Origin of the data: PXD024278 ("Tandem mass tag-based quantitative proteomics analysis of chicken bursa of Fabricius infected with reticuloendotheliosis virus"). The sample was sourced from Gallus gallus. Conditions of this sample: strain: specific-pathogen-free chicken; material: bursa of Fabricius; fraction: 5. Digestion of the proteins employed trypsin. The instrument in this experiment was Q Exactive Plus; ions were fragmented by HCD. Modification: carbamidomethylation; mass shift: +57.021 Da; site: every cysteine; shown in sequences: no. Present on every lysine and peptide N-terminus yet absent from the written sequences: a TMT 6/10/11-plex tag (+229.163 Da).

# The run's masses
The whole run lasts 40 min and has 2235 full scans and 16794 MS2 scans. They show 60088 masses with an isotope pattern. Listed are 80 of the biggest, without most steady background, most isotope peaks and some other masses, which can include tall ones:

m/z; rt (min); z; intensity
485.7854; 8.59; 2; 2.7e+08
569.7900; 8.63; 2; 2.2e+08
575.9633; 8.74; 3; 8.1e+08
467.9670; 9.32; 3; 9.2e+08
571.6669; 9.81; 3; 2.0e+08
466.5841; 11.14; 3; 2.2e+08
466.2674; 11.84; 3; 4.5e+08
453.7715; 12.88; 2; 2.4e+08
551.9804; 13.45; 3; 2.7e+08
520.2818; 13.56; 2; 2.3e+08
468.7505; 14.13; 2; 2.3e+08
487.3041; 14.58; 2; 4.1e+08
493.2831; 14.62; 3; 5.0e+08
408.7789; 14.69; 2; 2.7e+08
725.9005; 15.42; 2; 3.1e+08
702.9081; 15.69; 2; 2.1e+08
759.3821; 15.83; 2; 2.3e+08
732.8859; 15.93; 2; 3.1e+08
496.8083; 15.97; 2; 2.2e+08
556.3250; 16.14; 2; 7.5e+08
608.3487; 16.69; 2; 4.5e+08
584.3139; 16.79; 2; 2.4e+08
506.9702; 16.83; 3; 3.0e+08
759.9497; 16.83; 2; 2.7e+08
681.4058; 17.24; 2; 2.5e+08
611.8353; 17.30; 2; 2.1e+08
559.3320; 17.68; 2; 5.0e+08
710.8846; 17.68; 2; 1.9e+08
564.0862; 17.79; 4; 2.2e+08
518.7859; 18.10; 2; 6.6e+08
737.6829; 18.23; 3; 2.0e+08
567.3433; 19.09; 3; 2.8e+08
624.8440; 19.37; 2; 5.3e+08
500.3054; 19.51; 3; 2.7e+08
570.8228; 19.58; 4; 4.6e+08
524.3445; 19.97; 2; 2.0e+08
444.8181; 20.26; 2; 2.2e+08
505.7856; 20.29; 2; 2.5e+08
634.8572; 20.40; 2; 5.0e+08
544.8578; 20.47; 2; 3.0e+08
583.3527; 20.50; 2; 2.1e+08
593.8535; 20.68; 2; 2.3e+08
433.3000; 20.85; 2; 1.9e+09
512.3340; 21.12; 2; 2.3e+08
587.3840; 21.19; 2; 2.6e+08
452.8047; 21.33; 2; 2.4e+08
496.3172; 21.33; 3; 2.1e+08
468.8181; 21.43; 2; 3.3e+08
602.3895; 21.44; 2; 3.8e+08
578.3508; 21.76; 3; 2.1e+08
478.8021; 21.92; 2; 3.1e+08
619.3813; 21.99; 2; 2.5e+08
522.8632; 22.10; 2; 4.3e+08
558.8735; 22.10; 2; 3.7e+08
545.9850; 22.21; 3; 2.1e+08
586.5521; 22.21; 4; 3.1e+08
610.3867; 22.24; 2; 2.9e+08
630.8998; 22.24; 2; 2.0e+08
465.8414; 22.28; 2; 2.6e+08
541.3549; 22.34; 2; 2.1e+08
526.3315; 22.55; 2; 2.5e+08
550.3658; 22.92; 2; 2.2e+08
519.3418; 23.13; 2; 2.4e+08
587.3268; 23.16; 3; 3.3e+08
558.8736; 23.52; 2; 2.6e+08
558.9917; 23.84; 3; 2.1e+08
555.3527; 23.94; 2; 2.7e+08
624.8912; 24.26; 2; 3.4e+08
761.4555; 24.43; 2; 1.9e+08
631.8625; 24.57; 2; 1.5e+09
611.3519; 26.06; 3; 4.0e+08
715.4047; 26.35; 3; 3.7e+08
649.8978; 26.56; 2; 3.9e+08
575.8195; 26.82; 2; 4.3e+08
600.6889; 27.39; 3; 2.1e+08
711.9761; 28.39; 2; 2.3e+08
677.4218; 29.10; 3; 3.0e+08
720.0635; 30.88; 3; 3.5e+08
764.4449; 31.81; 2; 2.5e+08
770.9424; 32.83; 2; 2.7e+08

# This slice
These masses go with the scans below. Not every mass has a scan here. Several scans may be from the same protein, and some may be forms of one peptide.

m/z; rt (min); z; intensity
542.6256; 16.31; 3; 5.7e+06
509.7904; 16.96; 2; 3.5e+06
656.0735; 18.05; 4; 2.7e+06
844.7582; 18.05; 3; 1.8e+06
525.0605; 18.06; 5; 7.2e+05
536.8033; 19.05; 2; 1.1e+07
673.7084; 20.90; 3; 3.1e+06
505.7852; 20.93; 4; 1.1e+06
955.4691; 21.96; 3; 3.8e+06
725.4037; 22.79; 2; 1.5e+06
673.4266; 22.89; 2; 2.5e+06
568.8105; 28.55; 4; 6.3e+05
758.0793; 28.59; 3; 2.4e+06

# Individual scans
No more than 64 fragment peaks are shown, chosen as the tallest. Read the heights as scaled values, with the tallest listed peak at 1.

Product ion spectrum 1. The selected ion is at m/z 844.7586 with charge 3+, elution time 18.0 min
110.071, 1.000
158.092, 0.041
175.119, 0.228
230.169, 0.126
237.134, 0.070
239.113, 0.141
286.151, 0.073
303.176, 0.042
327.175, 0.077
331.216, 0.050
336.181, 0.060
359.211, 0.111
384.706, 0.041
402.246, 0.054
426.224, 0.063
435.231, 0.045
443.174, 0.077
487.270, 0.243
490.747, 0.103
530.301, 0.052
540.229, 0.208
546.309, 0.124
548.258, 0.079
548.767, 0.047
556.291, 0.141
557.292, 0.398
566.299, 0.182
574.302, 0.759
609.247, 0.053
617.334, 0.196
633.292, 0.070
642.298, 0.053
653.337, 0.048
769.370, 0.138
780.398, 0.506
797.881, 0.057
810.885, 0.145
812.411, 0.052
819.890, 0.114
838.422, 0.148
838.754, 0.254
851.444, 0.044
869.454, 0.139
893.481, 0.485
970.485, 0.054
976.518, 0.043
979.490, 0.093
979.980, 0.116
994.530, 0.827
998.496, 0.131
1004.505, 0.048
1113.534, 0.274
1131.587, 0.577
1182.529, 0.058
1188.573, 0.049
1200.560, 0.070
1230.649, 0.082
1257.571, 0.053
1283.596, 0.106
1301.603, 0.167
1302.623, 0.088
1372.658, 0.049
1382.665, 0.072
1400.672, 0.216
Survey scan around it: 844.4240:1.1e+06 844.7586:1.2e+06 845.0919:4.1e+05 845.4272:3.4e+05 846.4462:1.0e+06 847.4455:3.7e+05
Call: EQSPPTEDSTVHTIYSQVQR with an M+1 precursor
Probability: 0.99
Runners-up: none
Matched peaks: H immonium (110.071) | y8 (994.530) | b3 (574.302) | y9 (1131.587) | y6 (780.398) | y7 (893.481) | y9-H2O^2 (557.292) | b8 (1113.534) | prec-NH3^3 (838.754) | b2 (487.270) | y1 (175.119) | b11 (1400.672) | int. PPTED (540.229) | y5 (617.334) | y9^2 (566.299) | b10 (1301.603) | prec-H2O^3 (838.422) | b13-H2O^2 (810.885) | int. HT (239.113) | b3-H2O (556.291) | b6 (869.454) | b12^2 (769.370) | b7 (998.496) | tag ion (230.169) | a3 (546.309) | b13^2 (819.890) | b1 (359.211) | b10-H2O (1283.596) | y17^2 (979.490) | y10 (1230.649) | int. PTED (443.174) | y2-NH3 (286.151) | b11-H2O (1382.665) | b9 (1200.560) | int. VH (237.134) | y17-H2O^2 (970.485) | y3 (402.246) | y4 (530.301) | a1 (331.216) | b4-H2O (653.337) | b6-H2O (851.444) | y8-H2O (976.518) | y2 (303.176) | y1-NH3 (158.092)

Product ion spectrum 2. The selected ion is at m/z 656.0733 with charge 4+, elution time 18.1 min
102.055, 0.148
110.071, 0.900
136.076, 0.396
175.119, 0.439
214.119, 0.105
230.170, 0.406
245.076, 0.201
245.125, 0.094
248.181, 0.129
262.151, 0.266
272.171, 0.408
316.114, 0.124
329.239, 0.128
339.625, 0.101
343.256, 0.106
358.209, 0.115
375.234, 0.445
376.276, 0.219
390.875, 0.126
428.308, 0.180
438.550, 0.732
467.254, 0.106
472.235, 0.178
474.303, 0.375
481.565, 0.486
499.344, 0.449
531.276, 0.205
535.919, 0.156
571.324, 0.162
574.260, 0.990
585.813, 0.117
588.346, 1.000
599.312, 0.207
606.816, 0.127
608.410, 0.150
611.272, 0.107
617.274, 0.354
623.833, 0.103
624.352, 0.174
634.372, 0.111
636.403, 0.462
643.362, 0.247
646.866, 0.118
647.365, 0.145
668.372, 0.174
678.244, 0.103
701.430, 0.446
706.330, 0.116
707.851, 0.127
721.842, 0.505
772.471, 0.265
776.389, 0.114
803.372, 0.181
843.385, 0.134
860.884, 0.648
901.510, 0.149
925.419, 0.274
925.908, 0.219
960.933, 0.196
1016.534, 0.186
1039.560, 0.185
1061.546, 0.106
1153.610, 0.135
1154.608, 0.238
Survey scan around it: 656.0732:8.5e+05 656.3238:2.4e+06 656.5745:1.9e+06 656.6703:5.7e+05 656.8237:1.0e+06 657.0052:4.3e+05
Call: VVAHHCQHDEYDEALNVLSR
Probability: 0.99
Runners-up: none
Matched peaks: y5 (588.346) | b12^3 (574.260) | H immonium (110.071) | b9^3 (438.550) | b12^2 (860.884) | b10^2 (721.842) | b10^3 (481.565) | b4 (636.403) | b3 (499.344) | y6 (701.430) | y3 (375.234) | y1 (175.119) | tag ion (230.170) | Y immonium (136.076) | y4 (474.303) | b13^3 (617.274) | b13^2 (925.419) | y2 (262.151) | y7 (772.471) | b7^2 (531.276) | int. DE (245.076) | b14^2 (960.933) | y9 (1016.534) | b11^2 (803.372) | b2 (428.308) | y5-NH3 (571.324) | b11^3 (535.919) | a4 (608.410) | y8 (901.510) | E immonium (102.055) | b1 (329.239) | int. DEA (316.114) | y3-NH3 (358.209) | b7 (1061.546) | b6^2 (467.254) | int. NV (214.119) | y2-NH3 (245.125)

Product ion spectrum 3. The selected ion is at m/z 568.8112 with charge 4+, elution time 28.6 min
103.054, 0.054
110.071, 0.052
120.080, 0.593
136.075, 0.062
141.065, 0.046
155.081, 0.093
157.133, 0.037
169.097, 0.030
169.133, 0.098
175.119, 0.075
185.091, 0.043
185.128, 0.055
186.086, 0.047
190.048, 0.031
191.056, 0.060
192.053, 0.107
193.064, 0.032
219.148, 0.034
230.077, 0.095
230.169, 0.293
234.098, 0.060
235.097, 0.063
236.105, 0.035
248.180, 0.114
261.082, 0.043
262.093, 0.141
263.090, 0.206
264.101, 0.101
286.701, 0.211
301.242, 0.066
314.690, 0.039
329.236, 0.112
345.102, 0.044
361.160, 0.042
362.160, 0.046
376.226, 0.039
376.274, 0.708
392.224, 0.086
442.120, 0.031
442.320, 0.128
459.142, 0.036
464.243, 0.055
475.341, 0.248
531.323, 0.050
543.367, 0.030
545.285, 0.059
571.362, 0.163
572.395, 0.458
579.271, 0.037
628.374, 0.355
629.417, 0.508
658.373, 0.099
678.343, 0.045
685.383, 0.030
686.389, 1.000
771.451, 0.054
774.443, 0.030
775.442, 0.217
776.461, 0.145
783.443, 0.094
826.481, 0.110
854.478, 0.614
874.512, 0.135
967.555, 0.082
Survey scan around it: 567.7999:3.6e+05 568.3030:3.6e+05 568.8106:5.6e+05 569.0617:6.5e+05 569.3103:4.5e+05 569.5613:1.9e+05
Call: VLEDPAIANDDNFGPVK
Probability: 0.99
Runners-up: none
Matched peaks: b4 (686.389) | y1 (376.274) | b6 (854.478) | F immonium (120.080) | y4 (629.417) | y3 (572.395) | tag ion (230.169) | y2 (475.341) | y3^2 (286.701) | b3 (571.362) | b2 (442.320) | b1 (329.236) | a6 (826.481) | int. ND (230.077) | b5 (783.443) | int. GP (155.081) | b7 (967.555) | a1 (301.242) | int. AI (185.128) | int. AN (186.086) | int. NDD (345.102) | int. AI-CO (157.133) | int. NDDN (459.142) | a3 (543.367) | int. PA (169.097)

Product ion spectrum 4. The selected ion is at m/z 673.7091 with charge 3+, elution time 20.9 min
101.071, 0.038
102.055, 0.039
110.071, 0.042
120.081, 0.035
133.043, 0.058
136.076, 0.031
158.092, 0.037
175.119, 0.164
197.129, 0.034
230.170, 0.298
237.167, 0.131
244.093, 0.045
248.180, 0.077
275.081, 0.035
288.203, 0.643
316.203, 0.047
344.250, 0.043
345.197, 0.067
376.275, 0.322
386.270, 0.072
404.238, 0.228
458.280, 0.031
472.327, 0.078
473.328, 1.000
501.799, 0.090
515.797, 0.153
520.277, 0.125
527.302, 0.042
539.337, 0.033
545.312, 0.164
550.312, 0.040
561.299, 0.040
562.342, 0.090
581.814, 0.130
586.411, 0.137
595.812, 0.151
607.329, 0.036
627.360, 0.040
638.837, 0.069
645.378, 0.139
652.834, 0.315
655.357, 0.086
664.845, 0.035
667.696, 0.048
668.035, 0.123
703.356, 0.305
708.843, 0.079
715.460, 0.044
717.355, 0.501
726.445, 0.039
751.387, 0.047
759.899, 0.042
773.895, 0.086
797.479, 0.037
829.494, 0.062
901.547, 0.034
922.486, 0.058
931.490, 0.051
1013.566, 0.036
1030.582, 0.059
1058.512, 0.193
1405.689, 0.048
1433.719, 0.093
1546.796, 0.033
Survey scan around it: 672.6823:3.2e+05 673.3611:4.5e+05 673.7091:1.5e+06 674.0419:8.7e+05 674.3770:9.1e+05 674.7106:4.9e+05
Call: RPFLASECNELPK
Probability: 0.99
Runners-up: none
Matched peaks: y2 (473.328) | b10^2 (717.355) | y1 (376.275) | b9^2 (652.834) | tag ion (230.170) | b7^2 (515.797) | b8^2 (595.812) | y3 (586.411) | y2^2 (237.167) | prec-NH3^3 (668.035) | b11^2 (773.895) | b10-NH3^2 (708.843) | b1 (386.270) | y5 (829.494) | b7 (1030.582) | C(cam) immonium (133.043) | int. NE (244.093) | y4 (715.460) | y11-H2O^2 (759.899) | b4-NH3 (726.445) | E immonium (102.055) | b5-NH3 (797.479) | b7-NH3 (1013.566) | int. CN (275.081) | F immonium (120.081) | b6 (901.547) | b11 (1546.796)

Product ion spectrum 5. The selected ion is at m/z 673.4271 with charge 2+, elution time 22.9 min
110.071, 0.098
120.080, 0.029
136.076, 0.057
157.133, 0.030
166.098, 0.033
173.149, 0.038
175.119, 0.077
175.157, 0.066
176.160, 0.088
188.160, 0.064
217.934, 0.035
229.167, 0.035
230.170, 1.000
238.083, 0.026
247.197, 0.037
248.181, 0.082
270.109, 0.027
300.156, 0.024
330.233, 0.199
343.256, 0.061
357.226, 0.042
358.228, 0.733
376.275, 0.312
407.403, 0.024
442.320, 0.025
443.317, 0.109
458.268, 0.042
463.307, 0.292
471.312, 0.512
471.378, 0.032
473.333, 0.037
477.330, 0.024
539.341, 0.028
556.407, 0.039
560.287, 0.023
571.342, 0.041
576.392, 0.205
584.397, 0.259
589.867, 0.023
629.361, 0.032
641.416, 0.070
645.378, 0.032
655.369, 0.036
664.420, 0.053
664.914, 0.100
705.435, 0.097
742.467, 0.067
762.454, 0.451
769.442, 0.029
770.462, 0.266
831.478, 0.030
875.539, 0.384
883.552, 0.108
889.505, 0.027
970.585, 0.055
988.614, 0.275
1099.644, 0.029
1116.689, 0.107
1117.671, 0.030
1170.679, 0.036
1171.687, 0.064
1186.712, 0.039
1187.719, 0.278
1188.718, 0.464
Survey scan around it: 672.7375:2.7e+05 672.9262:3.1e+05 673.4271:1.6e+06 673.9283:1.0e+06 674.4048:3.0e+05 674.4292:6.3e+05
Call: QIIGEISK
Probability: 0.99
Runners-up: none
Matched peaks: tag ion (230.170) | b1 (358.228) | b2 (471.312) | y5 (762.454) | y6 (875.539) | y1 (376.275) | y2 (463.307) | y7 (988.614) | b5 (770.462) | b3 (584.397) | y3 (576.392) | a1 (330.233) | a2 (443.317) | b6 (883.552) | prec-NH3^2 (664.914) | y4 (705.435) | b4 (641.416) | a5 (742.467) | b7 (970.585) | prec-H2O^2 (664.420) | a3 (556.407) | int. IGE (300.156)

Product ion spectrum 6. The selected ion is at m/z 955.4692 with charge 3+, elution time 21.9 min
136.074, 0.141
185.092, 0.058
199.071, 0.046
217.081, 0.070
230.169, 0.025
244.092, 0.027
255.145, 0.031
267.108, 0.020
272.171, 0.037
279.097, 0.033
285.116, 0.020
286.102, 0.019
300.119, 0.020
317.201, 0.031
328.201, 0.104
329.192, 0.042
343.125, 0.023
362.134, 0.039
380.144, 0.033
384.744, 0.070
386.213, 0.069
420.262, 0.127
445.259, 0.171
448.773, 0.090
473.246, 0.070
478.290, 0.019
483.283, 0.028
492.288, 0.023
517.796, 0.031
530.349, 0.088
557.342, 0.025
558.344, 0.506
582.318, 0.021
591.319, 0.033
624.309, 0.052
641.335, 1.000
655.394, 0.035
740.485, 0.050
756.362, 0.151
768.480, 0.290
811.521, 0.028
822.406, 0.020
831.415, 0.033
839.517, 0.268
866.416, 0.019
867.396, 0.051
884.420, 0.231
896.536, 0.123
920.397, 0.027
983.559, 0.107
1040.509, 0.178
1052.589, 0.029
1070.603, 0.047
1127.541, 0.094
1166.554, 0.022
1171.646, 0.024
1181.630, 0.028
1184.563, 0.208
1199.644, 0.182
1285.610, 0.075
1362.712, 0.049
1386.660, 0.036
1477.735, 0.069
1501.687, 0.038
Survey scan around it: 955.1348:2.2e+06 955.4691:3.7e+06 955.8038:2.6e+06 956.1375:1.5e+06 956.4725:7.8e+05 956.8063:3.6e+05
Call: SQLPLAGSSEYDTTGSGVQDPASGGPR with an M+1 precursor
Probability: 0.99
Runners-up: none
Matched peaks: y7 (641.335) | b3 (558.344) | b5 (768.480) | b6 (839.517) | y9 (884.420) | y13 (1184.563) | b10 (1199.644) | y11 (1040.509) | b2 (445.259) | y8 (756.362) | Y immonium (136.074) | b7 (896.536) | y12 (1127.541) | a3 (530.349) | y14 (1285.610) | y5 (473.246) | int. SE (217.081) | y4 (386.213) | b12 (1477.735) | y7-NH3 (624.309) | y9-NH3 (867.396) | a5 (740.485) | b11 (1362.712) | b9 (1070.603) | int. SE-H2O (199.071) | y3 (329.192) | int. SEY-H2O (362.134) | y16 (1501.687) | y2 (272.171) | y15 (1386.660) | b4 (655.394) | int. YD (279.097) | int. SEY (380.144) | y2-NH3 (255.145) | b1 (317.201) | b9-H2O (1052.589) | b10-H2O (1181.630) | a6 (811.521) | int. QD (244.092) | tag ion (230.169) | a10 (1171.646) | y13-H2O (1166.554) | y9-H2O (866.416)

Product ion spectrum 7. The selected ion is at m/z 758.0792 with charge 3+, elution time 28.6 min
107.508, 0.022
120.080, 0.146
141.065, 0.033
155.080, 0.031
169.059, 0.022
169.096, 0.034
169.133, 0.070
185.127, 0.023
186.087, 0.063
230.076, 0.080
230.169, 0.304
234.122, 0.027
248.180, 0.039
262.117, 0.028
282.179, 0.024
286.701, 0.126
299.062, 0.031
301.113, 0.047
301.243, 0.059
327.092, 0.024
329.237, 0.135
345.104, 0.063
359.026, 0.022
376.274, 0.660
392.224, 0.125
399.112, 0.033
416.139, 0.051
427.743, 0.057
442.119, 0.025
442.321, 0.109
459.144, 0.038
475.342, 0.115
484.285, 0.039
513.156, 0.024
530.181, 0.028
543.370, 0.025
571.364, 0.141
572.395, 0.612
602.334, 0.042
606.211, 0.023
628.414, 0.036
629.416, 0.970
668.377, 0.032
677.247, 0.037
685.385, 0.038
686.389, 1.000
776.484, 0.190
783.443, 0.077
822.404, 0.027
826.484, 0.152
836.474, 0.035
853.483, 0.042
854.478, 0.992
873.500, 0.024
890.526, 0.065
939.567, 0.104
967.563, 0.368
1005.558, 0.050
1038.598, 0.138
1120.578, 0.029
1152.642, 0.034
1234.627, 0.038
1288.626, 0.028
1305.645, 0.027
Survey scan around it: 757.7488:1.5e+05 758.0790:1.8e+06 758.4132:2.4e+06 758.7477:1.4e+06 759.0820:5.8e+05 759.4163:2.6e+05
The same neutral mass as scan 3, in a different charge state and at about the same time. The peaks in common include scan 3's b5, b6, b7, y1, y2, y3, y3^2 and y4.
Call: VLEDPAIANDDNFGPVK
Probability: 0.99
Runners-up: none
Matched peaks: b4 (686.389) | b6 (854.478) | y4 (629.416) | y1 (376.274) | y3 (572.395) | b7 (967.563) | tag ion (230.169) | y5 (776.484) | a6 (826.484) | F immonium (120.080) | b3 (571.364) | b8 (1038.598) | b1 (329.237) | y3^2 (286.701) | y2 (475.342) | b2 (442.321) | a7 (939.567) | int. ND (230.076) | b5 (783.443) | y6 (890.526) | int. NDD (345.104) | int. AN (186.087) | a1 (301.243) | int. ANDD (416.139) | y7 (1005.558) | int. AND (301.113) | y9 (1234.627) | int. NDDN (459.144) | b6-H2O (836.474) | int. PA (169.096) | b9 (1152.642) | b4-H2O (668.377) | int. GP (155.080) | y8 (1120.578) | y10-NH3 (1288.626) | int. NF (262.117) | int. NF-CO (234.122) | a3 (543.370) | y6-NH3 (873.500) | int. PAI (282.179) | int. AI (185.127)

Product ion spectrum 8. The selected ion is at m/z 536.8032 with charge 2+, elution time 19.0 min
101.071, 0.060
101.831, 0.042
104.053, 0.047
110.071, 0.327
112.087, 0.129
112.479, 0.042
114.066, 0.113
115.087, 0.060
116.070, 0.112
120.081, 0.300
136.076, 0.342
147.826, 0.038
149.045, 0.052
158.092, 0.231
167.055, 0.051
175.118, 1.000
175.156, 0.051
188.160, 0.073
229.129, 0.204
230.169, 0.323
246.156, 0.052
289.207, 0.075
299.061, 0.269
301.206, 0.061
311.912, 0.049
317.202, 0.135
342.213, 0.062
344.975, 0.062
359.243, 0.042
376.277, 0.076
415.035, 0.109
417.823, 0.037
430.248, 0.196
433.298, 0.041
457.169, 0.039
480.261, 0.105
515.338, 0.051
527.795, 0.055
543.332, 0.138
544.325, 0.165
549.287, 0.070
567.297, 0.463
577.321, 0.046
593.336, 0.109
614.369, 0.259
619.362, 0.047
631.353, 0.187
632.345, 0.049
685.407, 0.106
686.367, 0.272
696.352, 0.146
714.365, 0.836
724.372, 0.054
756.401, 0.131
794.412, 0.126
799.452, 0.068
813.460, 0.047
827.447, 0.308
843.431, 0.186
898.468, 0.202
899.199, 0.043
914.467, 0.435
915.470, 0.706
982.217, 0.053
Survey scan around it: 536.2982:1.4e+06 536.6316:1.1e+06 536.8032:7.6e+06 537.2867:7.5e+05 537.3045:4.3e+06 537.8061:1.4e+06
Call: SYSFIAR
Probability: 0.99
Runners-up: none
Matched peaks: y1 (175.118) | b4 (714.365) | b3 (567.297) | Y immonium (136.076) | tag ion (230.169) | b5 (827.447) | F immonium (120.081) | a4 (686.367) | y1-NH3 (158.092) | y2-NH3 (229.129) | b4-H2O (696.352) | b1 (317.202) | y6 (756.401) | R-NH3 immonium (112.087) | y5 (593.336) | b2 (480.261) | a1 (289.207) | b3-H2O (549.287) | a5 (799.452) | y3-NH3 (342.213) | prec-H2O^2 (527.795) | y2 (246.156) | y3 (359.243)

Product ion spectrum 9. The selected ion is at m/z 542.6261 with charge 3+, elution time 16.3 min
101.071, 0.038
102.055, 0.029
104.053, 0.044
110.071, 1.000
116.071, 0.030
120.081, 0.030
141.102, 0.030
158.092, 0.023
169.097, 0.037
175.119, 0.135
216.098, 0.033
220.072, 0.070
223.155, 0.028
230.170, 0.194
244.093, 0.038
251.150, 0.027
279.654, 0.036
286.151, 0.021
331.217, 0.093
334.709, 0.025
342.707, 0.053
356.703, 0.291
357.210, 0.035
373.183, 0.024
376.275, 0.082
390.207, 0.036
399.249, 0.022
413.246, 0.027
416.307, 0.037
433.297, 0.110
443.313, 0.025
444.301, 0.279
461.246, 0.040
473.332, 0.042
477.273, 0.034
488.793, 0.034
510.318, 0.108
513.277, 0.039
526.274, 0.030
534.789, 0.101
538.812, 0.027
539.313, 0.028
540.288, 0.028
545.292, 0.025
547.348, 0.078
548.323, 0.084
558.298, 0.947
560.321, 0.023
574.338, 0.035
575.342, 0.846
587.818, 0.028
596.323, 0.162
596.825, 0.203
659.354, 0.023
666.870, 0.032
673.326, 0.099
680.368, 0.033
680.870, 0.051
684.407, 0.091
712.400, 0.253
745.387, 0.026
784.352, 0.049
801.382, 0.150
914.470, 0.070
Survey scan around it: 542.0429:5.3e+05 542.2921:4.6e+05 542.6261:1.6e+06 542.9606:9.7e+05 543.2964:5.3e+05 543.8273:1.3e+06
Call: TIMHIQDPASQR
Probability: 0.99
Runners-up: none
Matched peaks: H immonium (110.071) | y5 (558.298) | b3 (575.342) | b4^2 (356.703) | b2 (444.301) | b4 (712.400) | tag ion (230.170) | y7 (801.382) | y1 (175.119) | b7^2 (534.789) | y6 (673.326) | b1 (331.217) | a4 (684.407) | a3 (547.348) | y8 (914.470) | y7-NH3 (784.352) | M immonium (104.053) | y4 (461.246) | int. QD (244.093) | Q immonium (101.071) | a2 (416.307) | int. PA (169.097) | y5^2 (279.654) | y3 (390.207) | b6^2 (477.273) | int. SQ (216.098) | int. PA-CO (141.102) | int. HI-CO (223.155) | y5-H2O (540.288) | b5^2 (413.246) | int. HI (251.150) | y3-NH3 (373.183) | y1-NH3 (158.092) | y2-NH3 (286.151)

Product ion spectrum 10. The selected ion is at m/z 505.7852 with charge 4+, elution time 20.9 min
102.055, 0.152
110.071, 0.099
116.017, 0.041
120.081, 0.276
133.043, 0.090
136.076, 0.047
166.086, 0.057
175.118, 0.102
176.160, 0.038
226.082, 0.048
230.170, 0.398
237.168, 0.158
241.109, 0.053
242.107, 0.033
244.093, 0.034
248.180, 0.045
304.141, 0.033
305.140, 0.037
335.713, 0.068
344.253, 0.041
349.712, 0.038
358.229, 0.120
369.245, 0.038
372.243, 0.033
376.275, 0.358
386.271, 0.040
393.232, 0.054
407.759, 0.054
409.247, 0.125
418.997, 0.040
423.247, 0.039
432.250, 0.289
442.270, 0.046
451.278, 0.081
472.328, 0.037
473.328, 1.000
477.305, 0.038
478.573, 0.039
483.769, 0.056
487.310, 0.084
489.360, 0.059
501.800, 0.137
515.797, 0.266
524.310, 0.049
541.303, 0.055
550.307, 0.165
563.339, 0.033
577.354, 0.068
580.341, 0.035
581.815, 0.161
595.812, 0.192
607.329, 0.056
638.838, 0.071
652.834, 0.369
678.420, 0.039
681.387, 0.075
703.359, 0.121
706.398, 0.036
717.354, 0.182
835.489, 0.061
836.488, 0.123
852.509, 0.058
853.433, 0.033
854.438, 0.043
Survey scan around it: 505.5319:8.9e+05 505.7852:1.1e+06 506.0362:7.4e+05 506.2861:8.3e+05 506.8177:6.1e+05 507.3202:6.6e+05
Call: RPFLASECNELPK with an M+1 precursor
Probability: 0.99
Runners-up: none
Matched peaks: y2 (473.328) | tag ion (230.170) | b9^2 (652.834) | y1 (376.275) | F immonium (120.081) | b7^2 (515.797) | b8^2 (595.812) | b10^2 (717.354) | y2^2 (237.168) | E immonium (102.055) | y4^2 (358.229) | C(cam) immonium (133.043) | b6^2 (451.278) | b5^2 (407.759) | int. NE-H2O (226.082) | b6-H2O^2 (442.270) | b1 (386.271) | int. NE (244.093) | b4^2 (372.243)

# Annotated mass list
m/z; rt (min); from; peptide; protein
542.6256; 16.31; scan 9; TIMHIQDPASQR; NAD kinase (Q5F3R0)
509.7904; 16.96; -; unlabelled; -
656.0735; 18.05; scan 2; VVAHHCQHDEYDEALNVLSR; VPS18
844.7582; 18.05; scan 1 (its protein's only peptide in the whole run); EQSPPTEDSTVHTIYSQVQR with an M+1 precursor; CD150 (K4LB56) (rests on one peptide)
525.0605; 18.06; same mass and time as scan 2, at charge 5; VVAHHCQHDEYDEALNVLSR; VPS18
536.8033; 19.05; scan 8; SYSFIAR; CHERP
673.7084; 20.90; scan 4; RPFLASECNELPK; ISY1
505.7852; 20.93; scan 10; RPFLASECNELPK with an M+1 precursor; ISY1
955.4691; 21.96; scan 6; SQLPLAGSSEYDTTGSGVQDPASGGPR with an M+1 precursor; CHERP
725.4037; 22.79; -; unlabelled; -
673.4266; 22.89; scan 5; QIIGEISK; ISY1
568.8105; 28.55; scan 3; VLEDPAIANDDNFGPVK; NAD kinase (Q5F3R0)
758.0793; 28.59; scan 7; VLEDPAIANDDNFGPVK; NAD kinase (Q5F3R0)

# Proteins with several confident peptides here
- Scans 3, 7 and 9: 2 peptides of NAD kinase (RCJMB04_9i6, Q5F3R0). These scans cover residues 84-95 and 141-157 of its 446 residues.
- Scans 4, 5 and 10: 2 peptides of Pre-mRNA-splicing factor ISY1 homolog (ISY1, F1P220). These scans cover residues 29-41 and 48-55 of its 280 residues.
- Scans 6 and 8: 2 peptides of Calcium homeostasis endoplasmic reticulum protein (CHERP, A0A8V1AEL1). These scans cover residues 374-400 and 885-891 of its 909 residues.